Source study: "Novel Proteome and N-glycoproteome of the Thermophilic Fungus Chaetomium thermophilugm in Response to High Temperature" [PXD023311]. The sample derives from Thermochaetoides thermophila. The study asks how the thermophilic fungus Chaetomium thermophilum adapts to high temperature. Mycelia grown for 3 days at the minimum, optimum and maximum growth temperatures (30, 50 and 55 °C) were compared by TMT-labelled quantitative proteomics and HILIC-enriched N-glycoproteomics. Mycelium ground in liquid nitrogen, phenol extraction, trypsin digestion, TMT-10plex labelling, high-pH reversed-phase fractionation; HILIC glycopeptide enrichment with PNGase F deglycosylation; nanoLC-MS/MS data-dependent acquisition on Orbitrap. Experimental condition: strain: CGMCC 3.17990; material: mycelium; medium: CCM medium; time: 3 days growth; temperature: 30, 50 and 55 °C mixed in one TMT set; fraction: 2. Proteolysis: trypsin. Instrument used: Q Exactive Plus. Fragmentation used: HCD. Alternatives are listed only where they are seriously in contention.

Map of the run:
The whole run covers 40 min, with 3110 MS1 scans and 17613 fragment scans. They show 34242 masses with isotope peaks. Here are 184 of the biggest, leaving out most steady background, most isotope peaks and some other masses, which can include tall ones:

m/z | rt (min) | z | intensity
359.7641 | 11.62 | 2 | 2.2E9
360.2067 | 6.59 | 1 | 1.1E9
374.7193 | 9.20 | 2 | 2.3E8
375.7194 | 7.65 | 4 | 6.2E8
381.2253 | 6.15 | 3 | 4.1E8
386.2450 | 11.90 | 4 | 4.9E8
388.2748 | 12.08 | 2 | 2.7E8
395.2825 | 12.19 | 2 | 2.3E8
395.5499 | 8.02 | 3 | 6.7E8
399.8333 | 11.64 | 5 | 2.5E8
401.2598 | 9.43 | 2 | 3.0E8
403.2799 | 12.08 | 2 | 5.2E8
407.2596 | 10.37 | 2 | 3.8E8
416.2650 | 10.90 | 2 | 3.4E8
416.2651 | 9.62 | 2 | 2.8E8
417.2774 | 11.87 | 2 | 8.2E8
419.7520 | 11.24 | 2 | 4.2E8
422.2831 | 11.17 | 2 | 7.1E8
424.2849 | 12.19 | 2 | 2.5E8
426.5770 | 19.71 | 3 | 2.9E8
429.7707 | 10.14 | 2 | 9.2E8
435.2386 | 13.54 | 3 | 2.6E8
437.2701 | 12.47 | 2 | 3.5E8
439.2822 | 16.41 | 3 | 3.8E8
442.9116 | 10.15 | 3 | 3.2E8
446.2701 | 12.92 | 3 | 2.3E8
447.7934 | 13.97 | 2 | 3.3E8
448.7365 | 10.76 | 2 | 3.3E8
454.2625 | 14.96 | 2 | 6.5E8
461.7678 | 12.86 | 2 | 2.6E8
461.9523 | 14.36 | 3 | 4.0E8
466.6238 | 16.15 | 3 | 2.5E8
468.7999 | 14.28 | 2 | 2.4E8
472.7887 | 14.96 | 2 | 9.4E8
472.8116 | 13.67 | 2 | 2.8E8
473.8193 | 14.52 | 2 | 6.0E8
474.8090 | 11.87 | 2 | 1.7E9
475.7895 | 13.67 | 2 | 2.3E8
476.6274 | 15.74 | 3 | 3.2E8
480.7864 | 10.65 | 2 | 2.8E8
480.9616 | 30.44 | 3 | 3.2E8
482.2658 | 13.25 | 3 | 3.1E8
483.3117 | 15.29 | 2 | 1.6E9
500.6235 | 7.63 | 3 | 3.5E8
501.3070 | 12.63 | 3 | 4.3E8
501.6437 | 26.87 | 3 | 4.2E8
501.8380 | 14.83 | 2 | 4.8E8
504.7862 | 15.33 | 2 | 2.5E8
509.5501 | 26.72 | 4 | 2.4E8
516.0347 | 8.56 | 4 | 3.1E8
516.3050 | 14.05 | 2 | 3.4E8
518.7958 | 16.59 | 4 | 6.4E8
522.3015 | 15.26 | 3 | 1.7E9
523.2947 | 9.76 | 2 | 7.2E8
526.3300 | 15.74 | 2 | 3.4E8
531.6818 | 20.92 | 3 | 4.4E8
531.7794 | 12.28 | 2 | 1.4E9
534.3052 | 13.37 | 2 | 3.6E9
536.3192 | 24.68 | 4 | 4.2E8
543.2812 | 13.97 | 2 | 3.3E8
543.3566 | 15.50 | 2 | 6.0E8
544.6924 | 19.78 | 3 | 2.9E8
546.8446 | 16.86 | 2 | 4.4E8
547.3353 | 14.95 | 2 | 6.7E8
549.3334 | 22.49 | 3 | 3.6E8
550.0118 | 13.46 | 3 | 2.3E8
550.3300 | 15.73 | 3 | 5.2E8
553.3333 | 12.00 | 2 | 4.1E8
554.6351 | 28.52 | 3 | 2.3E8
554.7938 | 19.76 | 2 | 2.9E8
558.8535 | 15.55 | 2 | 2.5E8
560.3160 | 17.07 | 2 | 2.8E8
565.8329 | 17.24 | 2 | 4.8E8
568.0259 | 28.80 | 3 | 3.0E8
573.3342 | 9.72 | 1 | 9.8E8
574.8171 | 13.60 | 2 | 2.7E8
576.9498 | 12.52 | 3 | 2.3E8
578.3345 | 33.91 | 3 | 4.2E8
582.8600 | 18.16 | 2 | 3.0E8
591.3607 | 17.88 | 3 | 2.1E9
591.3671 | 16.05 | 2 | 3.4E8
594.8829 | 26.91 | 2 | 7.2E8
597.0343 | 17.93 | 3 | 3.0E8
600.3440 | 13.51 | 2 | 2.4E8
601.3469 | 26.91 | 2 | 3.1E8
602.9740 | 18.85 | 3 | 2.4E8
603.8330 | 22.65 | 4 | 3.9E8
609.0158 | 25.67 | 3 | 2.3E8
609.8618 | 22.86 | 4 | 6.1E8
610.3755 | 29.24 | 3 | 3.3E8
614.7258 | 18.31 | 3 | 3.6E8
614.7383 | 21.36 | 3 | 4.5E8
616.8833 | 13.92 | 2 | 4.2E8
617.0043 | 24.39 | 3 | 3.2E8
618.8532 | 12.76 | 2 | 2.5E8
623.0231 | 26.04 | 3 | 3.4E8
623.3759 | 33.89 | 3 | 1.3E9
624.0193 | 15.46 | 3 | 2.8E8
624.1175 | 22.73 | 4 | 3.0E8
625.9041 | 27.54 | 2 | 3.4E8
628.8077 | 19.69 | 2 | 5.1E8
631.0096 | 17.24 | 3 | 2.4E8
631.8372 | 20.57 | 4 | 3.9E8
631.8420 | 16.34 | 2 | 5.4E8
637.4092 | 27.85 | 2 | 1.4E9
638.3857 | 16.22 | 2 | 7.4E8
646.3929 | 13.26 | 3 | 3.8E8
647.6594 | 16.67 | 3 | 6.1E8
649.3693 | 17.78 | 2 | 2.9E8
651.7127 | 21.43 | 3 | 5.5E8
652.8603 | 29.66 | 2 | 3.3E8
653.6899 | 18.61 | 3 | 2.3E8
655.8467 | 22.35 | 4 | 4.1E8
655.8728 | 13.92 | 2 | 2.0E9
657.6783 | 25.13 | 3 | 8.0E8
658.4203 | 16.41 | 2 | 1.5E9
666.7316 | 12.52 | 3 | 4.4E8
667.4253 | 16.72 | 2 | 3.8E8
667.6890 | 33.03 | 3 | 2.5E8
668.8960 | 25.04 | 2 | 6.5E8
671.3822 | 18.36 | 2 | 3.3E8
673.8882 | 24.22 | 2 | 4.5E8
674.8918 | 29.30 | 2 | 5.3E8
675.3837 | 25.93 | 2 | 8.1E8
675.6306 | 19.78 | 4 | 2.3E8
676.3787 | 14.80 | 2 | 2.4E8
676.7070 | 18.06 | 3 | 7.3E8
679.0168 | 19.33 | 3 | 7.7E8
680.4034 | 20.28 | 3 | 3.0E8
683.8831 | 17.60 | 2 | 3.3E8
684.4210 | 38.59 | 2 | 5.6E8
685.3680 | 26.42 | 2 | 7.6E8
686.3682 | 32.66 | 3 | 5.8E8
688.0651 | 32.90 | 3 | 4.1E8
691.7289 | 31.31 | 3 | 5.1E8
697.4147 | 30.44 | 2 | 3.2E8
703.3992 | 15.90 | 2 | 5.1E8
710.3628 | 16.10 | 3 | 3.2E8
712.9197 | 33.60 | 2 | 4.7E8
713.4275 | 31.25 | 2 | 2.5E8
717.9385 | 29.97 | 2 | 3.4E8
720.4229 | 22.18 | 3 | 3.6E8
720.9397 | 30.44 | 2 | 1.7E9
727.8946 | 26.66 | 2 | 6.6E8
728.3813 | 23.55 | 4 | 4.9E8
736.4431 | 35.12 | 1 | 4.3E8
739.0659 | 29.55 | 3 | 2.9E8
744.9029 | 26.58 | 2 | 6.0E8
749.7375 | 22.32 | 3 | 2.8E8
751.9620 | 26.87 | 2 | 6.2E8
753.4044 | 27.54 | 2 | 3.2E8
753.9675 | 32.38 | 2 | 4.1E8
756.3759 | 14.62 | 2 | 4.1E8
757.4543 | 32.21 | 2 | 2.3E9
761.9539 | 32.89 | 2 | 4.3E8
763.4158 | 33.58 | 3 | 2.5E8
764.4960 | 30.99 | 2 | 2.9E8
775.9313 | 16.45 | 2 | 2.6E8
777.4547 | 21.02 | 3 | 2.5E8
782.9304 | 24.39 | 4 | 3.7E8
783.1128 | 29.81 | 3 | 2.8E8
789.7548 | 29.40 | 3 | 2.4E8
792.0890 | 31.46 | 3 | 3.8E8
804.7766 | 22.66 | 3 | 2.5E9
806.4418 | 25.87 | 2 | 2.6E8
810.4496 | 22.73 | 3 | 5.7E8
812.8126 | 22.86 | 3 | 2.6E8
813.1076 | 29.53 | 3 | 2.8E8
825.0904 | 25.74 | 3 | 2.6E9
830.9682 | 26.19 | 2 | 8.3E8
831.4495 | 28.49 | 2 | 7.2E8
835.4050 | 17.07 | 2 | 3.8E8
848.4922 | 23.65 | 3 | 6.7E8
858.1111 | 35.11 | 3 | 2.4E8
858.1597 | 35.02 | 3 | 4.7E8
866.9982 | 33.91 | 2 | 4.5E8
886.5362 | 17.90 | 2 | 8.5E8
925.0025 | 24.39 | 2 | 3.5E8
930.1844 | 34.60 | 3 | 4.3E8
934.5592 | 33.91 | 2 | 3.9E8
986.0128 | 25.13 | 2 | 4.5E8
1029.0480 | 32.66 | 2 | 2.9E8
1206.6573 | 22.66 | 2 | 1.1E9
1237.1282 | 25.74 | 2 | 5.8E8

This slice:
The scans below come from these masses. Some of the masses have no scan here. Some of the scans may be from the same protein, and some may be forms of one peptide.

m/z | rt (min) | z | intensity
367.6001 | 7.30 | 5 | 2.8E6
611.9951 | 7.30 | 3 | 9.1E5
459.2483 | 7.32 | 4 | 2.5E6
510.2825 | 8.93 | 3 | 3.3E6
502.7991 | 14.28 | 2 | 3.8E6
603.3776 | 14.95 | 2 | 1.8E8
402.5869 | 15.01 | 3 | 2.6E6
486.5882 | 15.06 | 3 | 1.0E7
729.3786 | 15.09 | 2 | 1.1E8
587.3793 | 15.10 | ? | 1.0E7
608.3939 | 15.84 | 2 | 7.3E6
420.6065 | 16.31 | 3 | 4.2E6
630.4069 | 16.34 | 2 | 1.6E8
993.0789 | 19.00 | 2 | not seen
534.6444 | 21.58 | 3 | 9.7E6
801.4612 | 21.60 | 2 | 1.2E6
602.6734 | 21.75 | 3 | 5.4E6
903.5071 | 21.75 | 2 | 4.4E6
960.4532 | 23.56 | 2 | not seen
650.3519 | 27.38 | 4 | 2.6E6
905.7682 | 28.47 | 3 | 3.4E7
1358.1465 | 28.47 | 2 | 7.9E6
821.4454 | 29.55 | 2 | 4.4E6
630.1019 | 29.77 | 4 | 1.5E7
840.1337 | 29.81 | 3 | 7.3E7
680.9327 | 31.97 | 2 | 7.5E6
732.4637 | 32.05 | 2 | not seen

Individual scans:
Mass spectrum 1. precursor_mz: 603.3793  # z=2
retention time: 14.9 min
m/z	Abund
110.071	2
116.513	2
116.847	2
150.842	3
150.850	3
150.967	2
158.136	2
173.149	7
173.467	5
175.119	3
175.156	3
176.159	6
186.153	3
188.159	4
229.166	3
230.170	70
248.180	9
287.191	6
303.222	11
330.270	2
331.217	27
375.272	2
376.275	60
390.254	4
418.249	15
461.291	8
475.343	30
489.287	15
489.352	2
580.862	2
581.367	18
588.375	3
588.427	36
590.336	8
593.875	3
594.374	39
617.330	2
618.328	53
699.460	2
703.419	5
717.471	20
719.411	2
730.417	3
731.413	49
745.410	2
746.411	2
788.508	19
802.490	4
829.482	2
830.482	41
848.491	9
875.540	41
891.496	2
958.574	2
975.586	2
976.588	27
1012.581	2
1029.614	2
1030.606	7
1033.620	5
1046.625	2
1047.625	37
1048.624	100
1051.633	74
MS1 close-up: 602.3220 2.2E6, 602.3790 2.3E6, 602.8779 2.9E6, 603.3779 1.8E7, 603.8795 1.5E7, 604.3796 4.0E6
Fragment assignments: 230.170 -> intact tag, 303.222 -> a1, 331.217 -> b1, 376.275 -> y1, 390.254 -> a2, 418.249 -> b2, 461.291 -> a3, 475.343 -> y2, 489.287 -> b3, 588.427 -> y3, 590.336 -> a4, 594.374 -> precursor-H2O 2+, 618.328 -> b4, 699.460 -> y4-H2O, 703.419 -> a5, 717.471 -> y4, 731.413 -> b5, 788.508 -> y5, 802.490 -> a6, 830.482 -> b6, 875.540 -> y6
Top hit: (tmt)-TSAELVK(tmt), 0.99
Source protein: S-adenosylmethionine synthase (CTHT_0009260, G0S098, Chaetomium thermophilum)

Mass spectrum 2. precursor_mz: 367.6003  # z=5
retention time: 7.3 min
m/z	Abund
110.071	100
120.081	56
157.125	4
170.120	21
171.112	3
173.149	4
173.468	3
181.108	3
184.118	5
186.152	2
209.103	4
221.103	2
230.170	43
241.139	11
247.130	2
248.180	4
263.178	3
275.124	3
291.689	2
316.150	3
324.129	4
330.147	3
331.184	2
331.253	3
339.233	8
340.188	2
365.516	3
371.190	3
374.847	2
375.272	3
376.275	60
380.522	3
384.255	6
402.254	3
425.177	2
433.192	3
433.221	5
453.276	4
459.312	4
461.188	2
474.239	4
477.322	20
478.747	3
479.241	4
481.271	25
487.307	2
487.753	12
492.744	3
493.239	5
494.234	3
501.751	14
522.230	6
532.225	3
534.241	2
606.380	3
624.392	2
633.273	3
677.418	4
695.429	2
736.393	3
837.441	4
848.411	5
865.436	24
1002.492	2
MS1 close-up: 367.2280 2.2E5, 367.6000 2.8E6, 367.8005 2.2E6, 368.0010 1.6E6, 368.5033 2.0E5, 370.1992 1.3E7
Fragment assignments: 110.071 -> imm. H, 120.081 -> imm. F, 181.108 -> HA-CO internal, 184.118 -> b1 2+, 209.103 -> HA internal, 230.170 -> intact tag, 241.139 -> b2 2+, 247.130 -> HH-CO internal, 275.124 -> HH internal, 324.129 -> GEH internal, 331.184 -> b4-H2O 2+, 339.233 -> a1, 340.188 -> b4 2+, 376.275 -> y1, 380.522 -> b8 3+, 425.177 -> TGEH internal, 433.221 -> b6 2+, 453.276 -> a2, 459.312 -> y2-H2O, 461.188 -> GEHH internal, 477.322 -> y2, 481.271 -> b2, 492.744 -> b7-H2O 2+, 493.239 -> b7-NH3 2+, 501.751 -> b7 2+, 522.230 -> PTGEH internal, 606.380 -> y3-H2O, 624.392 -> y3, 677.418 -> y4-H2O, 695.429 -> y4, 736.393 -> b5, 837.441 -> a6, 848.411 -> b6-NH3, 865.436 -> b6, 1002.492 -> b7
Top hit: (tmt)-HNPTGEHHAFTK(tmt), 0.99
Source protein: P-type Na(+) transporter (CTHT_0049790, G0SBC9, Chaetomium thermophilum)

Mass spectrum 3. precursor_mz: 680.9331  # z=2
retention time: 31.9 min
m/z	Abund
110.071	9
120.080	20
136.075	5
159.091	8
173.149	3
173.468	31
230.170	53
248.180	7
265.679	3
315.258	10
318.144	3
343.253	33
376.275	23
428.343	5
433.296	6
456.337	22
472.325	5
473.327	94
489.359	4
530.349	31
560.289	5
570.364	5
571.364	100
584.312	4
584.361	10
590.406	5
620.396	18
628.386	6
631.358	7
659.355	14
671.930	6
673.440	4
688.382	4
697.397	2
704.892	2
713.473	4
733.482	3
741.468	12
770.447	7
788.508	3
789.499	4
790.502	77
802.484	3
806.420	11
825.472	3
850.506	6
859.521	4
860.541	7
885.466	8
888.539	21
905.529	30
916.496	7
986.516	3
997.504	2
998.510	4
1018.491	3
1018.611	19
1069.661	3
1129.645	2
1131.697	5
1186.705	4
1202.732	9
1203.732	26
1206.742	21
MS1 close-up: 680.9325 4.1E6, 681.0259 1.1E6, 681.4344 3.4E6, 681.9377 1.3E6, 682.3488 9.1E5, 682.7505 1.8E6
Fragment assignments: 120.080 -> imm. F, 230.170 -> intact tag, 315.258 -> a1, 343.253 -> b1, 376.275 -> y1, 428.343 -> a2, 456.337 -> b2, 473.327 -> y2, 571.364 -> b3, 620.396 -> y3, 628.386 -> b4, 671.930 -> precursor-H2O 2+, 713.473 -> a5, 733.482 -> y4, 741.468 -> b5, 790.502 -> y5, 860.541 -> a6, 888.539 -> b6, 905.529 -> y6, 1018.611 -> y7
Top hit: (tmt)-LLN(deam)GLFPK(tmt), 0.99
Source protein: Alpha-acetolactate decarboxylase (CTHT_0019020, G0S2Z2, Chaetomium thermophilum)

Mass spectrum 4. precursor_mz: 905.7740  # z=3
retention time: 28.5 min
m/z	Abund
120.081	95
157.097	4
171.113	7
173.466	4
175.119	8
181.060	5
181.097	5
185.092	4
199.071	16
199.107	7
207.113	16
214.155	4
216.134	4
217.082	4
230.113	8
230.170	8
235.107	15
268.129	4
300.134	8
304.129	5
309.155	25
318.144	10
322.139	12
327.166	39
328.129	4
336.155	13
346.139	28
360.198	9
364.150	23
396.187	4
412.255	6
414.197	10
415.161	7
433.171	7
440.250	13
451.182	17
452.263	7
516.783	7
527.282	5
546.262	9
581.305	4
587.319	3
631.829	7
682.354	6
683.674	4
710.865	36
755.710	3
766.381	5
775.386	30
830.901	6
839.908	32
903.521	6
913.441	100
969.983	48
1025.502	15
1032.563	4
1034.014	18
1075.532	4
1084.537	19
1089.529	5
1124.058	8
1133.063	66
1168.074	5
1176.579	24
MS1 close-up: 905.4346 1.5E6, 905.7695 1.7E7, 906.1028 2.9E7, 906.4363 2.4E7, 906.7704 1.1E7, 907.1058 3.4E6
Fragment assignments: 120.081 -> imm. F, 157.097 -> SP-CO internal, 171.113 -> PT-CO internal, 175.119 -> y1, 181.097 -> PT-H2O internal, 185.092 -> SP internal, 199.071 -> b2-H2O, 199.107 -> PT internal, 207.113 -> SF-CO internal, 217.082 -> b2, 230.113 -> TQ internal, 230.170 -> intact tag, 235.107 -> SF internal, 304.129 -> SFS-H2O internal, 309.155 -> PTQ-H2O internal, 322.139 -> SFS internal, 327.166 -> PTQ internal, 336.155 -> a3, 346.139 -> b3-H2O, 360.198 -> y3, 364.150 -> b3, 414.197 -> SPTQ internal, 433.171 -> b4-H2O, 440.250 -> PTQI internal, 451.182 -> b4, 452.263 -> y6 2+, 516.783 -> y7 2+, 546.262 -> y5, 581.305 -> y8 2+, 587.319 -> PTQIF internal, 631.829 -> y9 2+, 682.354 -> y10 2+, 710.865 -> y11 2+, 766.381 -> y12-H2O 2+, 775.386 -> y12 2+, 830.901 -> y13-H2O 2+, 839.908 -> y13 2+, 903.521 -> y6, 913.441 -> y14 2+, 969.983 -> y15 2+, 1025.502 -> y16-NH3 2+, 1032.563 -> y7, 1034.014 -> y16 2+, 1075.532 -> y17-H2O 2+, 1084.537 -> y17 2+, 1124.058 -> y18-H2O 2+, 1133.063 -> y18 2+, 1168.074 -> y19-NH3 2+, 1176.579 -> y19 2+
Top hit: (ac)-SSFSPTQIFEEGTTEEK(tmt)GENAR, 0.90
Source protein: T-complex protein 1 subunit beta (CTHT_0000220, G0RXS5, Chaetomium thermophilum)

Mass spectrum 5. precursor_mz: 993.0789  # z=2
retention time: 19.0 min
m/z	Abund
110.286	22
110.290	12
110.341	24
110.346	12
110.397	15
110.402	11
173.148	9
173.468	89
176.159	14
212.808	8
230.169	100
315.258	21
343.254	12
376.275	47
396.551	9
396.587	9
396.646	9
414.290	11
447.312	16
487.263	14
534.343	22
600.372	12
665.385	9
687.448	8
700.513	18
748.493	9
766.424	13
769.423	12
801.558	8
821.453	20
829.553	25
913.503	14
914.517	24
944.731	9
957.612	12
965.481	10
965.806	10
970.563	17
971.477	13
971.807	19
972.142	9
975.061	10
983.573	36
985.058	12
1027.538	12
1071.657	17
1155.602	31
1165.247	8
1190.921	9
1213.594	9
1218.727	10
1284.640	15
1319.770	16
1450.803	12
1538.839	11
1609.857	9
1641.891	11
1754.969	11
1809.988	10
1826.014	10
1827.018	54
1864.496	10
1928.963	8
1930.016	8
Fragment assignments: -
Top hit: unknown
Seems to contain ions of: (tmt)-IK(tmt)EGANFTMSAK(tmt) (2+), giving 376.275 -> y1, 447.312 -> y2, 534.343 -> y3, 665.385 -> y4, 700.513 -> b2, 829.553 -> b3, 913.503 -> y6, 957.612 -> b5, 1027.538 -> y7, 1071.657 -> b6, 1155.602 -> y9, 1218.727 -> b7, 1284.640 -> y10, 1319.770 -> b8

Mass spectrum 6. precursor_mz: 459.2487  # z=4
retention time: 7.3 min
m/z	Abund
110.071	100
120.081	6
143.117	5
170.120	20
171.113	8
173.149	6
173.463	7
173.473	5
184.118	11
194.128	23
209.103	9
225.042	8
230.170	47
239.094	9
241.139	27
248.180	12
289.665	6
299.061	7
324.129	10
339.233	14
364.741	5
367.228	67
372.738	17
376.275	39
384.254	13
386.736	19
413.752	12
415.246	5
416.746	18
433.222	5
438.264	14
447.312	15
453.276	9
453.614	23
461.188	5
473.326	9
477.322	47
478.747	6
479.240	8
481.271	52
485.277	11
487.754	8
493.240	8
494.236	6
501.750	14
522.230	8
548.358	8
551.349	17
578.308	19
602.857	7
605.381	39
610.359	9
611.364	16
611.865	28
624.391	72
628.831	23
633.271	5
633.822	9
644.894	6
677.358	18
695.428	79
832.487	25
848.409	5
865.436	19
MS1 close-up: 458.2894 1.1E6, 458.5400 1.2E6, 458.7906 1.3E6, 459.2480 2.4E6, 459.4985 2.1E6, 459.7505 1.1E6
Same neutral mass as scan 2, at another charge and at about the same time. Recurring here: that scan's b2 2+, b6, b6 2+, b7 2+, y1, y2, y3 and y4.
Fragment assignments: 110.071 -> imm. H, 120.081 -> imm. F, 184.118 -> b1 2+, 209.103 -> HA internal, 230.170 -> intact tag, 241.139 -> b2 2+, 289.665 -> b3 2+, 324.129 -> GEH internal, 339.233 -> a1, 367.228 -> b1, 376.275 -> y1, 416.746 -> y5 2+, 433.222 -> b6 2+, 453.276 -> a2, 461.188 -> GEHH internal, 477.322 -> y2, 481.271 -> b2, 485.277 -> y6 2+, 493.240 -> b7-NH3 2+, 501.750 -> b7 2+, 522.230 -> PTGEH internal, 578.308 -> y8 2+, 624.391 -> y3, 628.831 -> y9 2+, 677.358 -> y10 2+, 695.428 -> y4, 832.487 -> y5, 848.409 -> b6-NH3, 865.436 -> b6
Top hit: (tmt)-HNPTGEHHAFTK(tmt), 0.99
Source protein: P-type Na(+) transporter (CTHT_0049790, G0SBC9, Chaetomium thermophilum)

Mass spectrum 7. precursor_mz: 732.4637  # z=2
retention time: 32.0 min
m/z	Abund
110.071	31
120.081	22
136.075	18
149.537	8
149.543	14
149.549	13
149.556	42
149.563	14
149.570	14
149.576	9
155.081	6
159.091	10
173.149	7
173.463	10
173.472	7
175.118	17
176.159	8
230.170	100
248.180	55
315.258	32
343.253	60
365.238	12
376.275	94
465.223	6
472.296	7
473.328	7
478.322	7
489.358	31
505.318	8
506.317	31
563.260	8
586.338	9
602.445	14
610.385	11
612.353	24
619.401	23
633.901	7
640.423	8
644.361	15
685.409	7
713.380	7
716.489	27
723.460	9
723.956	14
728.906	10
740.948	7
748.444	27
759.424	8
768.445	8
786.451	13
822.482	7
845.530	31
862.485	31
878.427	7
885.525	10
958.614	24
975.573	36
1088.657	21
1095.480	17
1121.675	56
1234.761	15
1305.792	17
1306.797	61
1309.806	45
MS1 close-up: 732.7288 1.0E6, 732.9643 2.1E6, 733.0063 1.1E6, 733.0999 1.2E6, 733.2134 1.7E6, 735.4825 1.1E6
Fragment assignments: 136.075 -> imm. Y, 230.170 -> intact tag, 315.258 -> a1, 343.253 -> b1, 376.275 -> y1, 478.322 -> a2, 489.358 -> y2, 506.317 -> b2, 602.445 -> y3, 619.401 -> b3, 716.489 -> y4, 723.460 -> precursor-H2O 2+, 723.956 -> precursor-NH3 2+, 748.444 -> b4, 845.530 -> y5, 862.485 -> b5, 958.614 -> y6, 975.573 -> b6, 1088.657 -> b7, 1121.675 -> y7
Top hit: (tmt)-IYLENLIK(tmt), 0.99
Source protein: BRCT domain-containing protein (CTHT_0043720, G0S8X0, Chaetomium thermophilum)

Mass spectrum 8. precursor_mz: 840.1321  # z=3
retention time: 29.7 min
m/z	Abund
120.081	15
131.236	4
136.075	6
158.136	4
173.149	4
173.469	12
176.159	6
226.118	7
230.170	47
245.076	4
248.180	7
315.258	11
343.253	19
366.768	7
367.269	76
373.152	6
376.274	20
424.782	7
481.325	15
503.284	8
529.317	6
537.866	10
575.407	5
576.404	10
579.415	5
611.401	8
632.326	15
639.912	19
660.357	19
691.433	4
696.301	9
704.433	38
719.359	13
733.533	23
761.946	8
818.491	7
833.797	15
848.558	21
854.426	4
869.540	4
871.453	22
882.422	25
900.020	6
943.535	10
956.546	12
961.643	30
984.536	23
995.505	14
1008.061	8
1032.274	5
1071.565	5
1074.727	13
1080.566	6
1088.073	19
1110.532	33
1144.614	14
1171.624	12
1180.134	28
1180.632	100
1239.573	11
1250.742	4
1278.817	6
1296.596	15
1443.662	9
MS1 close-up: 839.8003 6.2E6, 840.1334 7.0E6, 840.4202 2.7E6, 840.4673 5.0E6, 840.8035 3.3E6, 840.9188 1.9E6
Fragment assignments: 120.081 -> imm. F, 136.075 -> imm. Y, 230.170 -> intact tag, 245.076 -> DE internal, 315.258 -> a1, 343.253 -> b1, 367.269 -> y2 2+, 376.274 -> y1, 424.782 -> y3 2+, 481.325 -> y4 2+, 503.284 -> b2, 537.866 -> y5 2+, 611.401 -> y6 2+, 632.326 -> b3, 639.912 -> y7 2+, 704.433 -> y8 2+, 719.359 -> b4, 733.533 -> y2, 761.946 -> y9 2+, 818.491 -> y10 2+, 833.797 -> precursor-H2O 3+, 848.558 -> y3, 854.426 -> a5, 882.422 -> b5, 900.020 -> y11 2+, 943.535 -> y12 2+, 961.643 -> y4, 995.505 -> b6, 1008.061 -> y13 2+, 1071.565 -> b14 2+, 1074.727 -> y5, 1088.073 -> y14 2+, 1110.532 -> b7, 1239.573 -> b8, 1278.817 -> y7, 1296.596 -> b9, 1443.662 -> b10
Top hit: (tmt)-LC(cam)ESYLDEGFILDK(tmt)K(tmt) selected as M+1, 0.99
Source protein: T-complex protein 1 subunit beta (CTHT_0000220, G0RXS5, Chaetomium thermophilum)

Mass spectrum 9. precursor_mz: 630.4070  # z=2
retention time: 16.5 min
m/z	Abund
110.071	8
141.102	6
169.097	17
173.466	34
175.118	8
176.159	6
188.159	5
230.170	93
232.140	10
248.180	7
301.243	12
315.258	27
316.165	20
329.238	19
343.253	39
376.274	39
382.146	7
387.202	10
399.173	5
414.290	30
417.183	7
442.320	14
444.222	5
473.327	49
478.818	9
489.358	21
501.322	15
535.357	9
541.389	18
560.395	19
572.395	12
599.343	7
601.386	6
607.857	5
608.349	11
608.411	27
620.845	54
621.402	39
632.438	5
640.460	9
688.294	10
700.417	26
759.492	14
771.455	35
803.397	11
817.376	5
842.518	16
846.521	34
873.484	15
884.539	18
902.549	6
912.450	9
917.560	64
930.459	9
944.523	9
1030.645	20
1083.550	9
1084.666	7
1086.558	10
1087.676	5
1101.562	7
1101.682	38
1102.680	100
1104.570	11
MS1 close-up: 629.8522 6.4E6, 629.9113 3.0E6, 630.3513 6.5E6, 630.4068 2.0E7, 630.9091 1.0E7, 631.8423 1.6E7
Fragment assignments: 230.170 -> intact tag, 315.258 -> a1, 343.253 -> b1, 376.274 -> y1, 414.290 -> b2, 473.327 -> a3, 489.358 -> y2, 501.322 -> b3, 560.395 -> y3, 621.402 -> precursor-H2O 2+, 700.417 -> b5, 759.492 -> y5, 771.455 -> b6, 846.521 -> y6, 884.539 -> b7, 917.560 -> y7
Top hit: (tmt)-IASQAALK(tmt), 0.98
Source protein: T-complex protein 1 subunit beta (CTHT_0000220, G0RXS5, Chaetomium thermophilum)

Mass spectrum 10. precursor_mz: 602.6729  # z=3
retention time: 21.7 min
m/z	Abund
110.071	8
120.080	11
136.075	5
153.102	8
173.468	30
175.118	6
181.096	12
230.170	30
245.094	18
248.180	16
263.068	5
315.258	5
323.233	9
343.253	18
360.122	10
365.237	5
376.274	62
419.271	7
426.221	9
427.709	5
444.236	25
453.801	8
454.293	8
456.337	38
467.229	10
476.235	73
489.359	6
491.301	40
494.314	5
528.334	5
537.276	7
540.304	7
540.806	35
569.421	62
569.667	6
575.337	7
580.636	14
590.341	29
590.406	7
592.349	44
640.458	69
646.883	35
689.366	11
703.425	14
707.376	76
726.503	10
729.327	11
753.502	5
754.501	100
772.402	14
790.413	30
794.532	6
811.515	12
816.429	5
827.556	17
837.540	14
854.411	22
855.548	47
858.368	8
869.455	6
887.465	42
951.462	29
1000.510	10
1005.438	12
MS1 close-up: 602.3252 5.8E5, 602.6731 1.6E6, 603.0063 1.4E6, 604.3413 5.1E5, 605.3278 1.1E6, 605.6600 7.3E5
Fragment assignments: 230.170 -> intact tag, 245.094 -> PM(ox) internal, 263.068 -> M(ox)D internal, 315.258 -> a1, 343.253 -> b1, 360.122 -> PM(ox)D internal, 376.274 -> y1, 427.709 -> y5 2+, 444.236 -> y6-CH4SO 2+, 456.337 -> b2, 467.229 -> y6-H2O 2+, 476.235 -> y6 2+, 491.301 -> y2, 569.421 -> b3, 592.349 -> y3, 640.458 -> b4, 689.366 -> y4-H2O, 707.376 -> y4, 726.503 -> a5, 754.501 -> b5, 790.413 -> y5-CH4SO, 827.556 -> a6, 837.540 -> b6-H2O, 854.411 -> y5, 855.548 -> b6, 887.465 -> y6-CH4SO, 951.462 -> y6
Top hit: (tmt)-ILIANTPM(ox)DTDK(tmt), 0.99
Source protein: T-complex protein 1 subunit beta (CTHT_0000220, G0RXS5, Chaetomium thermophilum)

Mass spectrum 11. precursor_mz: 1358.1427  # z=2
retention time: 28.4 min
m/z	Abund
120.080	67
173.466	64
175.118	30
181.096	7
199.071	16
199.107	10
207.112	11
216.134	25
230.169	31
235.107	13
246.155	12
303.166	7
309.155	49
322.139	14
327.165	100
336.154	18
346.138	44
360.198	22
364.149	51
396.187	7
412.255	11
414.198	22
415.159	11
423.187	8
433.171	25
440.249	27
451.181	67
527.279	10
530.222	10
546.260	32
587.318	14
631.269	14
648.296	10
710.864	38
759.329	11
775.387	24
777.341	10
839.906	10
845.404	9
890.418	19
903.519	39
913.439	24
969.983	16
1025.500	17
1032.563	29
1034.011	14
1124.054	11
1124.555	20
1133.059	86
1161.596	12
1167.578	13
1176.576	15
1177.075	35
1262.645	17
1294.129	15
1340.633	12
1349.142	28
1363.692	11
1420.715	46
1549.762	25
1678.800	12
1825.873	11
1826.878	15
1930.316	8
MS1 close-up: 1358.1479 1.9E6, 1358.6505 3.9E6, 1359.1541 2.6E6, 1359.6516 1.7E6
Same neutral mass as scan 4, at another charge and at about the same time. Shared peaks include that scan's y11 2+, y12 2+, y13 2+, y14 2+, y15 2+, y16 2+, y18 2+ and y19 2+.
Fragment assignments: 120.080 -> imm. F, 175.118 -> y1, 181.096 -> PT-H2O internal, 199.071 -> b2-H2O, 199.107 -> PT internal, 207.112 -> SF-CO internal, 230.169 -> intact tag, 235.107 -> SF internal, 246.155 -> y2, 309.155 -> PTQ-H2O internal, 322.139 -> SFS internal, 327.165 -> PTQ internal, 336.154 -> a3, 346.138 -> b3-H2O, 360.198 -> y3, 364.149 -> b3, 414.198 -> SPTQ internal, 423.187 -> a4, 433.171 -> b4-H2O, 440.249 -> PTQI internal, 451.181 -> b4, 530.222 -> b5-H2O, 546.260 -> y5, 587.318 -> PTQIF internal, 631.269 -> b6-H2O, 710.864 -> y11 2+, 759.329 -> b7-H2O, 775.387 -> y12 2+, 777.341 -> b7, 839.906 -> y13 2+, 890.418 -> b8, 903.519 -> y6, 913.439 -> y14 2+, 969.983 -> y15 2+, 1025.500 -> y16-NH3 2+, 1032.563 -> y7, 1034.011 -> y16 2+, 1124.054 -> y18-H2O 2+, 1124.555 -> y18-NH3 2+, 1133.059 -> y18 2+, 1161.596 -> y8, 1167.578 -> y19-H2O 2+, 1176.576 -> y19 2+, 1177.075 -> y19 2+ iso1, 1262.645 -> y9, 1349.142 -> precursor-H2O 2+, 1363.692 -> y10, 1420.715 -> y11, 1549.762 -> y12, 1678.800 -> y13, 1825.873 -> y14, 1826.878 -> y14 iso1
Top hit: (ac)-SSFSPTQIFEEGTTEEK(tmt)GENAR, 0.99
Source protein: T-complex protein 1 subunit beta (CTHT_0000220, G0RXS5, Chaetomium thermophilum)

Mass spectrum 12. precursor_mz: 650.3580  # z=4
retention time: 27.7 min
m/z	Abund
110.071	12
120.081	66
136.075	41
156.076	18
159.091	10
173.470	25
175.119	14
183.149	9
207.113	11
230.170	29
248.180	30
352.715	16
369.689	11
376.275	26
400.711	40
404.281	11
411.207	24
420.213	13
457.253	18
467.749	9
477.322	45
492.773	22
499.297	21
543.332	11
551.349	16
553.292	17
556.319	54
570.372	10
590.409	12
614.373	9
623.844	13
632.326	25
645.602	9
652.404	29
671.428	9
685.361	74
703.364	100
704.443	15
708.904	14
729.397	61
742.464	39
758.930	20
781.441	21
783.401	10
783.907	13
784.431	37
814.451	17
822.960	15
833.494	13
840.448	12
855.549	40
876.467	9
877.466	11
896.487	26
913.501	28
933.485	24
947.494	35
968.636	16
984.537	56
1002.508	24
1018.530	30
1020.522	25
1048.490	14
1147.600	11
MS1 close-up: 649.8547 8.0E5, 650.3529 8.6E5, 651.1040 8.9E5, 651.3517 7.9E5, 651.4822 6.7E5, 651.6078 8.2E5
Fragment assignments: -
Top hit: unknown

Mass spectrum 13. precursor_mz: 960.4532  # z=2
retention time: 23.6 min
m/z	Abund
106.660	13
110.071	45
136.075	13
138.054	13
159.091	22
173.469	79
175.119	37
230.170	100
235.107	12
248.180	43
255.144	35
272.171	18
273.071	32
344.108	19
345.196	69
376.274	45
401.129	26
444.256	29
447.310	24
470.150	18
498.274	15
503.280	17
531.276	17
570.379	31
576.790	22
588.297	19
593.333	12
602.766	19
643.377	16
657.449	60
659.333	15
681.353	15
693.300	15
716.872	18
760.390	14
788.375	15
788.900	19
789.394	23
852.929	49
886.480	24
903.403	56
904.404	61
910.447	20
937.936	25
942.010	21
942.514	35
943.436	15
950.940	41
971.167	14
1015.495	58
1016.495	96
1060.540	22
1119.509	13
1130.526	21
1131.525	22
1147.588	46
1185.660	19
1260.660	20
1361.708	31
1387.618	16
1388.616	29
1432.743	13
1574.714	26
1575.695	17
Fragment assignments: 159.091 -> imm. W, 175.119 -> y1, 230.170 -> intact tag, 255.144 -> y2-NH3, 272.171 -> y2, 345.196 -> b1, 444.256 -> y4, 503.280 -> a2, 531.276 -> b2, 588.297 -> b3, 659.333 -> b4, 788.375 -> b5, 903.403 -> b6, 904.404 -> b6 iso1, 950.940 -> precursor-NH3 2+, 1015.495 -> y10, 1016.495 -> y10 iso1, 1130.526 -> y11, 1131.525 -> y11 iso1, 1387.618 -> y14, 1388.616 -> y14 iso1, 1575.695 -> b13
Top hit: (tmt)-DWGAEDGWGAAETAPR selected as M+2, 0.99
Source protein: Sec39 domain-containing protein (CTHT_0065010, G0SG47, Chaetomium thermophilum)

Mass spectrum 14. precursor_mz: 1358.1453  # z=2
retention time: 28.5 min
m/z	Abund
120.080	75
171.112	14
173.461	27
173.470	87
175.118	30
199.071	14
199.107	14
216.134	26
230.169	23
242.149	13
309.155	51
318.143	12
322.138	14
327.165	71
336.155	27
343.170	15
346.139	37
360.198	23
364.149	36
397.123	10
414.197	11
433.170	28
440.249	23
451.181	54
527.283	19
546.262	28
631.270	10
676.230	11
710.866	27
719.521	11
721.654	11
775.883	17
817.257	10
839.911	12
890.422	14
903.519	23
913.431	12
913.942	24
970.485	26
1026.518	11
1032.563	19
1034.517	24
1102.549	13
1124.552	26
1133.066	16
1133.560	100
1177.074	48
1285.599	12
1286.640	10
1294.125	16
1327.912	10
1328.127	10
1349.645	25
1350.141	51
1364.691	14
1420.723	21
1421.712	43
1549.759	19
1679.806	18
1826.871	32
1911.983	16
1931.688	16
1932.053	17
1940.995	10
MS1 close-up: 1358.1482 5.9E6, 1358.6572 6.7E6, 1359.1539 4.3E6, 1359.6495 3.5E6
Same precursor as scan 11 and at about the same time. The peaks in common include scan 11's y6, y7, y11, y11 2+, y12, y13 2+, y14 2+ and y18 2+.
Fragment assignments: 120.080 -> imm. F, 175.118 -> y1, 199.071 -> b2-H2O, 230.169 -> intact tag, 309.155 -> PTQ-H2O internal, 322.138 -> SFS internal, 327.165 -> PTQ internal, 336.155 -> a3, 343.170 -> y3-NH3, 346.139 -> b3-H2O, 360.198 -> y3, 364.149 -> b3, 414.197 -> SPTQ internal, 433.170 -> b4-H2O, 440.249 -> PTQI internal, 451.181 -> b4, 546.262 -> y5, 631.270 -> b6-H2O, 710.866 -> y11 2+, 839.911 -> y13 2+, 890.422 -> b8, 903.519 -> y6, 913.431 -> y14 2+, 1032.563 -> y7, 1124.552 -> y18-NH3 2+, 1133.066 -> y18 2+, 1349.645 -> precursor-NH3 2+, 1350.141 -> precursor-NH3 2+ iso1, 1420.723 -> y11, 1549.759 -> y12
Top hit: (ac)-SSFSPTQIFEEGTTEEK(tmt)GENAR, 0.99
Source protein: T-complex protein 1 subunit beta (CTHT_0000220, G0RXS5, Chaetomium thermophilum)

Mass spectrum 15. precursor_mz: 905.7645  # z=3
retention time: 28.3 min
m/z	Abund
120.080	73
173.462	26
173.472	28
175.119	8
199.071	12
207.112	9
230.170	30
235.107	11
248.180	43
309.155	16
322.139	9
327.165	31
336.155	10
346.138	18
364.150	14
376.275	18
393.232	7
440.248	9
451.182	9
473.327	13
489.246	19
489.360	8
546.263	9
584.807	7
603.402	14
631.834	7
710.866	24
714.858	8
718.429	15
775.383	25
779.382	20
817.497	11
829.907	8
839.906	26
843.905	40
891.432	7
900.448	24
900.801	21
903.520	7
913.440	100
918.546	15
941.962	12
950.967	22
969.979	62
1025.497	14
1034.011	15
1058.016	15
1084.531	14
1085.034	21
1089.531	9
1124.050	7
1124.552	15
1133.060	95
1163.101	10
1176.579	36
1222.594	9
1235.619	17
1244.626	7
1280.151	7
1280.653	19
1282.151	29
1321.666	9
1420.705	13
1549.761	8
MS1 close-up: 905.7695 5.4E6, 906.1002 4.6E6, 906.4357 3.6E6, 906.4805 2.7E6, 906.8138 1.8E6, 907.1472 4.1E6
Same neutral mass as scan 11, at another charge and at about the same time. The peaks in common include scan 11's y12, y12 2+, y13 2+, y14 2+, y15 2+, y16 2+, y18 2+ and y19 2+.
Fragment assignments: 120.080 -> imm. F, 175.119 -> y1, 199.071 -> b2-H2O, 207.112 -> SF-CO internal, 230.170 -> intact tag, 235.107 -> SF internal, 309.155 -> PTQ-H2O internal, 322.139 -> SFS internal, 327.165 -> PTQ internal, 336.155 -> a3, 346.138 -> b3-H2O, 364.150 -> b3, 440.248 -> PTQI internal, 451.182 -> b4, 546.263 -> y5, 631.834 -> y9 2+, 710.866 -> y11 2+, 775.383 -> y12 2+, 839.906 -> y13 2+, 903.520 -> y6, 913.440 -> y14 2+, 969.979 -> y15 2+, 1025.497 -> y16-NH3 2+, 1034.011 -> y16 2+, 1084.531 -> y17 2+, 1085.034 -> y17 2+ iso1, 1124.050 -> y18-H2O 2+, 1124.552 -> y18-NH3 2+, 1133.060 -> y18 2+, 1176.579 -> y19 2+, 1549.761 -> y12
Top hit: (ac)-SSFSPTQIFEEGTTEEK(tmt)GENAR, 0.99
Source protein: T-complex protein 1 subunit beta (CTHT_0000220, G0RXS5, Chaetomium thermophilum)

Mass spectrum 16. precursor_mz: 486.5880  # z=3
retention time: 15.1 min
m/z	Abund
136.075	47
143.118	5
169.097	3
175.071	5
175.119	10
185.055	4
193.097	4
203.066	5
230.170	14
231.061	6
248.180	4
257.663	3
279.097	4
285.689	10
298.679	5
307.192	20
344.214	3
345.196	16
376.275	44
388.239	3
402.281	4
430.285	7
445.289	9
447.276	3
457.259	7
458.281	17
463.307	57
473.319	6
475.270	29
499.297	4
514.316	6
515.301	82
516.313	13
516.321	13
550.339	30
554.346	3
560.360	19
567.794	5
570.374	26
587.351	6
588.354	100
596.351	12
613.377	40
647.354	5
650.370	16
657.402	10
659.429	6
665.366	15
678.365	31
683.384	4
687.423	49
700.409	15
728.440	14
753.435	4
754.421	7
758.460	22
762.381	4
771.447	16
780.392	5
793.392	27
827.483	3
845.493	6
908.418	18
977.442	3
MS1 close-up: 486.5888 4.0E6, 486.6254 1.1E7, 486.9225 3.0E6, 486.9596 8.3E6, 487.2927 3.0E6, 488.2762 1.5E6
Fragment assignments: 136.075 -> imm. Y, 175.071 -> SS internal, 185.055 -> DS-H2O internal, 203.066 -> DS internal, 230.170 -> intact tag, 231.061 -> DD internal, 279.097 -> YD internal, 345.196 -> b1, 376.275 -> y1, 430.285 -> a2, 458.281 -> b2, 463.307 -> y2, 515.301 -> b3, 550.339 -> y3, 647.354 -> y4-H2O, 650.370 -> a4, 665.366 -> y4, 678.365 -> b4, 762.381 -> y5-H2O, 780.392 -> y5, 793.392 -> b5, 908.418 -> b6, 977.442 -> b7-H2O
Top hit: (tmt)-DIGYDDSSK(tmt), 0.99
Source protein: S-adenosylmethionine synthase (CTHT_0009260, G0S098, Chaetomium thermophilum)

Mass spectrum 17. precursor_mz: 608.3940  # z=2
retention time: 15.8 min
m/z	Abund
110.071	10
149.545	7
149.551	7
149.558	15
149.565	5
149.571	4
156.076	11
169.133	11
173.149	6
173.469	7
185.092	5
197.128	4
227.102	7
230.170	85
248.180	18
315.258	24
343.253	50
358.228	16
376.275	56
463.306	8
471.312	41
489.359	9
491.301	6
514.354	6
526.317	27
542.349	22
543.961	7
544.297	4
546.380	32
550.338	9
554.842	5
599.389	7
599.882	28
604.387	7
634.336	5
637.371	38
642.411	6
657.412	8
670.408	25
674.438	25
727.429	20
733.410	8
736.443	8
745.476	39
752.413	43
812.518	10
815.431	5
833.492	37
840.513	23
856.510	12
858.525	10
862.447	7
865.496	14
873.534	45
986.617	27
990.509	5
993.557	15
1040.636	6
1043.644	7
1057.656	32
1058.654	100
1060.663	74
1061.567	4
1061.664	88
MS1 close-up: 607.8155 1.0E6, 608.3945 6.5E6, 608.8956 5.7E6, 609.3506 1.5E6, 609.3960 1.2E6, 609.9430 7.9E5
Fragment assignments: 230.170 -> intact tag, 315.258 -> a1, 343.253 -> b1, 376.275 -> y1, 471.312 -> b2, 489.359 -> y2, 514.354 -> a3, 542.349 -> b3, 546.380 -> y3, 599.389 -> precursor-H2O 2+, 599.882 -> precursor-NH3 2+, 642.411 -> a4, 657.412 -> y4-NH3, 670.408 -> b4, 674.438 -> y4, 727.429 -> b5, 745.476 -> y5, 812.518 -> a6, 840.513 -> b6, 856.510 -> y6-NH3, 873.534 -> y6
Top hit: (tmt)-LQAQGIK(tmt), 0.99
Source protein: Alpha-acetolactate decarboxylase (CTHT_0019020, G0S2Z2, Chaetomium thermophilum)

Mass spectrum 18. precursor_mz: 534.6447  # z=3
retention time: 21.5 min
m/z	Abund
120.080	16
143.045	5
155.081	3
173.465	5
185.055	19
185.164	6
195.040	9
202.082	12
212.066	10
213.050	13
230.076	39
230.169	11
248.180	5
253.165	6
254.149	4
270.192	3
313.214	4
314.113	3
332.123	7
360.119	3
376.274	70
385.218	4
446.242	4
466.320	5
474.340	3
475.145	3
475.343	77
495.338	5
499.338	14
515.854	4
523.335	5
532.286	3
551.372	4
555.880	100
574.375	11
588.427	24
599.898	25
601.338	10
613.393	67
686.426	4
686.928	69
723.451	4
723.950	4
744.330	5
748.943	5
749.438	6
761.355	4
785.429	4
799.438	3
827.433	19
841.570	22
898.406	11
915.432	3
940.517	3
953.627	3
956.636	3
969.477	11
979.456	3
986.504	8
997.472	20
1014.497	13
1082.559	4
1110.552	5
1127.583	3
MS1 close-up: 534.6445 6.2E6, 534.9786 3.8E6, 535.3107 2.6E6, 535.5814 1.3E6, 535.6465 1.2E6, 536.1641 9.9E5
Fragment assignments: 120.080 -> imm. F, 155.081 -> PG internal, 202.082 -> a2, 212.066 -> b2-H2O, 213.050 -> b2-NH3, 230.076 -> b2, 230.169 -> intact tag, 254.149 -> PGV internal, 270.192 -> LR internal, 360.119 -> b3-NH3, 376.274 -> y1, 385.218 -> DLR internal, 475.145 -> b4-NH3, 475.343 -> y2, 499.338 -> y7 2+, 532.286 -> FDLR internal, 555.880 -> y8 2+, 588.427 -> y3, 613.393 -> y9 2+, 686.928 -> y10 2+, 744.330 -> b6-NH3, 761.355 -> b6, 841.570 -> y6, 898.406 -> b8-NH3, 915.432 -> b8, 986.504 -> a9, 997.472 -> b9-NH3, 1014.497 -> b9, 1110.552 -> b10-NH3, 1127.583 -> b10
Top hit: DNFDLRPGVIVK(tmt), 0.99
Source protein: S-adenosylmethionine synthase (CTHT_0009260, G0S098, Chaetomium thermophilum)

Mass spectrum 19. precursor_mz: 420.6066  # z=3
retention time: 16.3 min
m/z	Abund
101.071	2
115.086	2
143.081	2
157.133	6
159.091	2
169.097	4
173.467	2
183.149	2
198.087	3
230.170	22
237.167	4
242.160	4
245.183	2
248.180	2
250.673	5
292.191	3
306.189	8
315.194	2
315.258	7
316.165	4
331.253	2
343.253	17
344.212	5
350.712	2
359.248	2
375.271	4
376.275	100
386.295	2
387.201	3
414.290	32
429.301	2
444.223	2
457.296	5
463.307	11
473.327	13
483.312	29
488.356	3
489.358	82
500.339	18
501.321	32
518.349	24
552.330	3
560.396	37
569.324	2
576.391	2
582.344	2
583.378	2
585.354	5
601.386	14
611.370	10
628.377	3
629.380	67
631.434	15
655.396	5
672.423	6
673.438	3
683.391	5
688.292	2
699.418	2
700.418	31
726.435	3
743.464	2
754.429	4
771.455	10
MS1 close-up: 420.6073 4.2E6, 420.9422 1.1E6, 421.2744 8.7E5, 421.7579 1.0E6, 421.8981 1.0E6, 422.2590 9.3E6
The same neutral mass as scan 9, in a different charge state and at about the same time. The peaks in common include scan 9's b1, b2, b3, b5, b6, y1, y2 and y3.
Fragment assignments: 101.071 -> imm. Q, 115.086 -> AA-CO internal, 143.081 -> AA internal, 230.170 -> intact tag, 245.183 -> y2 2+, 315.258 -> a1, 343.253 -> b1, 359.248 -> y1-NH3, 376.275 -> y1, 386.295 -> a2, 414.290 -> b2, 473.327 -> a3, 483.312 -> b3-H2O, 489.358 -> y2, 501.321 -> b3, 560.396 -> y3, 601.386 -> a4, 611.370 -> b4-H2O, 629.380 -> b4, 631.434 -> y4, 672.423 -> a5, 683.391 -> b5-NH3, 700.418 -> b5, 743.464 -> a6, 754.429 -> b6-NH3, 771.455 -> b6
Top hit: (tmt)-IASQAALK(tmt), 0.99
Source protein: T-complex protein 1 subunit beta (CTHT_0000220, G0RXS5, Chaetomium thermophilum)

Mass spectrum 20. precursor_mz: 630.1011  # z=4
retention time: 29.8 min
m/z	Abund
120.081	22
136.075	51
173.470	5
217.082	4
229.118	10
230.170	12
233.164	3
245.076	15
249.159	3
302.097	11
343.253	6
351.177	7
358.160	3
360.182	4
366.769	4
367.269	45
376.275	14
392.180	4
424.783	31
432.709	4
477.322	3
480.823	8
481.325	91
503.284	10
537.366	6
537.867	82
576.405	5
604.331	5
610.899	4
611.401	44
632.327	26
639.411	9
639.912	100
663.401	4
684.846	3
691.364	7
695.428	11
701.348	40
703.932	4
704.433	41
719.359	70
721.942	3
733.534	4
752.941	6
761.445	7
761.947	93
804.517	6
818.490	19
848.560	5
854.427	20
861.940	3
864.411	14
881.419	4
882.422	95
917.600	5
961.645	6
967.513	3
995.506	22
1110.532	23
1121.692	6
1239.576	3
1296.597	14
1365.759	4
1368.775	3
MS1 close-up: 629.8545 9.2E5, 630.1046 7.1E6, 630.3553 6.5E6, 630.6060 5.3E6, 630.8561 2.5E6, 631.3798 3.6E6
Fragment assignments: 120.081 -> imm. F, 136.075 -> imm. Y, 217.082 -> ES internal, 229.118 -> LD internal, 230.170 -> intact tag, 245.076 -> DE internal, 302.097 -> DEG internal, 343.253 -> b1, 358.160 -> LDE internal, 367.269 -> y2 2+, 376.275 -> y1, 392.180 -> YLD internal, 424.783 -> y3 2+, 481.325 -> y4 2+, 503.284 -> b2, 537.867 -> y5 2+, 604.331 -> a3, 611.401 -> y6 2+, 632.327 -> b3, 639.912 -> y7 2+, 691.364 -> a4, 695.428 -> y8-H2O 2+, 701.348 -> b4-H2O, 704.433 -> y8 2+, 719.359 -> b4, 733.534 -> y2, 752.941 -> y9-H2O 2+, 761.947 -> y9 2+, 818.490 -> y10 2+, 848.560 -> y3, 854.427 -> a5, 864.411 -> b5-H2O, 882.422 -> b5, 961.645 -> y4, 967.513 -> a6, 995.506 -> b6, 1110.532 -> b7, 1239.576 -> b8, 1296.597 -> b9
Top hit: (tmt)-LC(cam)ESYLDEGFILDK(tmt)K(tmt), 0.99
Source protein: T-complex protein 1 subunit beta (CTHT_0000220, G0RXS5, Chaetomium thermophilum)

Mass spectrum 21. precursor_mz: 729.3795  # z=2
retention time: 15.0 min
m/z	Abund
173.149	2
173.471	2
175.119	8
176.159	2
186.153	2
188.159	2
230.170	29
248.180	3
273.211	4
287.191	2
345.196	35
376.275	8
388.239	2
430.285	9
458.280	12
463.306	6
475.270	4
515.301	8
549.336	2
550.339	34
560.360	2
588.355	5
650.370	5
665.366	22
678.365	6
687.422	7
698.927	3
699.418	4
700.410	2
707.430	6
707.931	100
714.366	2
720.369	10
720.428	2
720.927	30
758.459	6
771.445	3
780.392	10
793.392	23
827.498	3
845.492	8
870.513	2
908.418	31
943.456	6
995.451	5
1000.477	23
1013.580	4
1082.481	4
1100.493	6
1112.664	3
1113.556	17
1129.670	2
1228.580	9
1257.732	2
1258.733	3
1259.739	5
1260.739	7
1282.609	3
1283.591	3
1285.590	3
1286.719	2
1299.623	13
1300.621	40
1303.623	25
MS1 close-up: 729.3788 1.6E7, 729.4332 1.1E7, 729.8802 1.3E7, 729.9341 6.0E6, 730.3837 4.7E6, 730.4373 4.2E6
The same neutral mass as scan 16, in a different charge state and at about the same time. The peaks in common include that scan's b4, b5, b6, y1, y2, y3, y4 and y5.
Fragment assignments: 230.170 -> intact tag, 345.196 -> b1, 376.275 -> y1, 430.285 -> a2, 458.280 -> b2, 463.306 -> y2, 515.301 -> b3, 550.339 -> y3, 650.370 -> a4, 665.366 -> y4, 678.365 -> b4, 720.369 -> precursor-H2O 2+, 780.392 -> y5, 793.392 -> b5, 908.418 -> b6, 943.456 -> y6, 995.451 -> b7, 1000.477 -> y7, 1082.481 -> b8, 1113.556 -> y8
Top hit: (tmt)-DIGYDDSSK(tmt), 0.99
Source protein: S-adenosylmethionine synthase (CTHT_0009260, G0S098, Chaetomium thermophilum)

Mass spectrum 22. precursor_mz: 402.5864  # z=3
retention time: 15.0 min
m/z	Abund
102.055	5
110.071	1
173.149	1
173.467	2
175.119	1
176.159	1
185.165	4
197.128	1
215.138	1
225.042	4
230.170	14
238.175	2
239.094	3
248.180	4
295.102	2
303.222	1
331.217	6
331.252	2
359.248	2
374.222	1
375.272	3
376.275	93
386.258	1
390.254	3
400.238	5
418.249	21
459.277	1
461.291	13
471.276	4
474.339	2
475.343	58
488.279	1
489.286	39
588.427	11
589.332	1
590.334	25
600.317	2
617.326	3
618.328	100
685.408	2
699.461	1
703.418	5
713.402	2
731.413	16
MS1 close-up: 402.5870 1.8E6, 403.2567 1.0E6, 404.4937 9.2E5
The same neutral mass as scan 1, at another charge and at about the same time. Shared peaks include that scan's b1, b2, b3, b4, b5, y1, y2 and y3.
Fragment assignments: 102.055 -> imm. E, 230.170 -> intact tag, 238.175 -> y2 2+, 303.222 -> a1, 331.217 -> b1, 359.248 -> y1-NH3, 376.275 -> y1, 390.254 -> a2, 400.238 -> b2-H2O, 418.249 -> b2, 461.291 -> a3, 471.276 -> b3-H2O, 475.343 -> y2, 489.286 -> b3, 588.427 -> y3, 590.334 -> a4, 600.317 -> b4-H2O, 618.328 -> b4, 699.461 -> y4-H2O, 703.418 -> a5, 713.402 -> b5-H2O, 731.413 -> b5
Top hit: (tmt)-TSAELVK(tmt), 0.99
Source protein: S-adenosylmethionine synthase (CTHT_0009260, G0S098, Chaetomium thermophilum)

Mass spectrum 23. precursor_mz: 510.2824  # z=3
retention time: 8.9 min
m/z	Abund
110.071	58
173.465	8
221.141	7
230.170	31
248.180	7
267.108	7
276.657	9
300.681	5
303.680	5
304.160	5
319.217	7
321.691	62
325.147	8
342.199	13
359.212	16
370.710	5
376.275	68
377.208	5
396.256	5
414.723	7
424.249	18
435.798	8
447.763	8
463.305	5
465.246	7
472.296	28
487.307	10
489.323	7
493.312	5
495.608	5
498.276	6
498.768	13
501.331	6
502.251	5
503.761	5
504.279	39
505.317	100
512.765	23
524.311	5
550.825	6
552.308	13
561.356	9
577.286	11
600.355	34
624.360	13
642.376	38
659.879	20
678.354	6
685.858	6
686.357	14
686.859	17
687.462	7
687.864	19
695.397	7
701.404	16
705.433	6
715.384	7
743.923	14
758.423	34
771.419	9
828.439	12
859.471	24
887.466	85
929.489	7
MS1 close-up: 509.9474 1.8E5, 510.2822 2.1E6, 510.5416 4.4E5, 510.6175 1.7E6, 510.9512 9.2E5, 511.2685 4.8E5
Fragment assignments: 110.071 -> imm. H, 230.170 -> intact tag, 267.108 -> EH internal, 321.691 -> y3 2+, 359.212 -> b1, 376.275 -> y1, 377.208 -> y4-H2O 2+, 414.723 -> y5 2+, 465.246 -> y6 2+, 472.296 -> b2, 487.307 -> y2-H2O, 503.761 -> b7-H2O 2+, 504.279 -> precursor-H2O 3+, 505.317 -> y2, 512.765 -> b7 2+, 577.286 -> b8 2+, 600.355 -> b3, 624.360 -> y3-H2O, 642.376 -> y3, 701.404 -> b4, 758.423 -> b5, 771.419 -> y4, 828.439 -> y5, 859.471 -> a6, 887.466 -> b6, 929.489 -> y6
Top hit: (tmt)-EIQTGEHEK(tmt), 0.99
Source protein: Transcription factor SWI6 (CTHT_0064820, G0SG28, Chaetomium thermophilum)

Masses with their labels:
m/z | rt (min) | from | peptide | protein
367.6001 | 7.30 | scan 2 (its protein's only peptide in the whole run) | (tmt)-HNPTGEHHAFTK(tmt) | P-type Na(+) transporter (G0SBC9) (rests on one peptide)
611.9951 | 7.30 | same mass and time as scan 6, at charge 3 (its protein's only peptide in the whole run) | (tmt)-HNPTGEHHAFTK(tmt) | P-type Na(+) transporter (G0SBC9) (rests on one peptide)
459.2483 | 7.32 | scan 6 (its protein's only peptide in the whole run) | (tmt)-HNPTGEHHAFTK(tmt) | P-type Na(+) transporter (G0SBC9) (rests on one peptide)
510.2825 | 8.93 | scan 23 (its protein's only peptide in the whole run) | (tmt)-EIQTGEHEK(tmt) | Transcription factor SWI6 (G0SG28) (rests on one peptide)
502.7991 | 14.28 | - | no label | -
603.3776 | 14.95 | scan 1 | (tmt)-TSAELVK(tmt) | S-adenosylmethionine synthase (G0S098)
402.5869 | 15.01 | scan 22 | (tmt)-TSAELVK(tmt) | S-adenosylmethionine synthase (G0S098)
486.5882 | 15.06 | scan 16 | (tmt)-DIGYDDSSK(tmt) | S-adenosylmethionine synthase (G0S098)
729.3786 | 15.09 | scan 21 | (tmt)-DIGYDDSSK(tmt) | S-adenosylmethionine synthase (G0S098)
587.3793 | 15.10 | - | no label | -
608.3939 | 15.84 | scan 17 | (tmt)-LQAQGIK(tmt) | Alpha-acetolactate decarboxylase (G0S2Z2)
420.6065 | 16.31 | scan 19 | (tmt)-IASQAALK(tmt) | T-complex protein 1 subunit beta (G0RXS5)
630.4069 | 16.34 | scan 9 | (tmt)-IASQAALK(tmt) | T-complex protein 1 subunit beta (G0RXS5)
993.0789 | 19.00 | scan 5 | no label | -
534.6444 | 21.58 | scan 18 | DNFDLRPGVIVK(tmt) | S-adenosylmethionine synthase (G0S098)
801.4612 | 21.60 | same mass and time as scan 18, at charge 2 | DNFDLRPGVIVK(tmt) | S-adenosylmethionine synthase (G0S098)
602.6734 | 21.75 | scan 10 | (tmt)-ILIANTPM(ox)DTDK(tmt) | T-complex protein 1 subunit beta (G0RXS5)
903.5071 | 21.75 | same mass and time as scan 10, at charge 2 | (tmt)-ILIANTPM(ox)DTDK(tmt) | T-complex protein 1 subunit beta (G0RXS5)
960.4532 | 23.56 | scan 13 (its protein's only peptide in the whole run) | (tmt)-DWGAEDGWGAAETAPR selected as M+2 | Sec39 domain-containing protein (G0SG47) (rests on one peptide)
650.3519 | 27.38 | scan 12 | no label | -
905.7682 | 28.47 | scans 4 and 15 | (ac)-SSFSPTQIFEEGTTEEK(tmt)GENAR | T-complex protein 1 subunit beta (G0RXS5)
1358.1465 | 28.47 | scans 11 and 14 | (ac)-SSFSPTQIFEEGTTEEK(tmt)GENAR | T-complex protein 1 subunit beta (G0RXS5)
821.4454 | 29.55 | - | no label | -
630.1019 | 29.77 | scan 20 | (tmt)-LC(cam)ESYLDEGFILDK(tmt)K(tmt) | T-complex protein 1 subunit beta (G0RXS5)
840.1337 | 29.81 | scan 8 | (tmt)-LC(cam)ESYLDEGFILDK(tmt)K(tmt) selected as M+1 | T-complex protein 1 subunit beta (G0RXS5)
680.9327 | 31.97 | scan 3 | (tmt)-LLN(deam)GLFPK(tmt) | Alpha-acetolactate decarboxylase (G0S2Z2)
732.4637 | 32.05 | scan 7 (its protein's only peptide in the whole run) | (tmt)-IYLENLIK(tmt) | BRCT domain-containing protein (G0S8X0) (rests on one peptide)

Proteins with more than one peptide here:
- Scans 1, 16, 18, 21 and 22: 3 peptides of S-adenosylmethionine synthase (CTHT_0009260, G0S098, Chaetomium thermophilum). These scans cover residues 92-100, 344-350 and 354-365 of its 399 residues.
- Scans 3 and 17: 2 peptides of Alpha-acetolactate decarboxylase (CTHT_0019020, G0S2Z2, Chaetomium thermophilum). These scans cover residues 101-108 and 228-234 of its 238 residues.
- Scans 4, 8, 9, 10, 11, 14, 15, 19 and 20: 4 peptides of T-complex protein 1 subunit beta (CTHT_0000220, G0RXS5, Chaetomium thermophilum). These scans cover residues 2-23, 129-136, 206-220 and 234-245 of its 530 residues.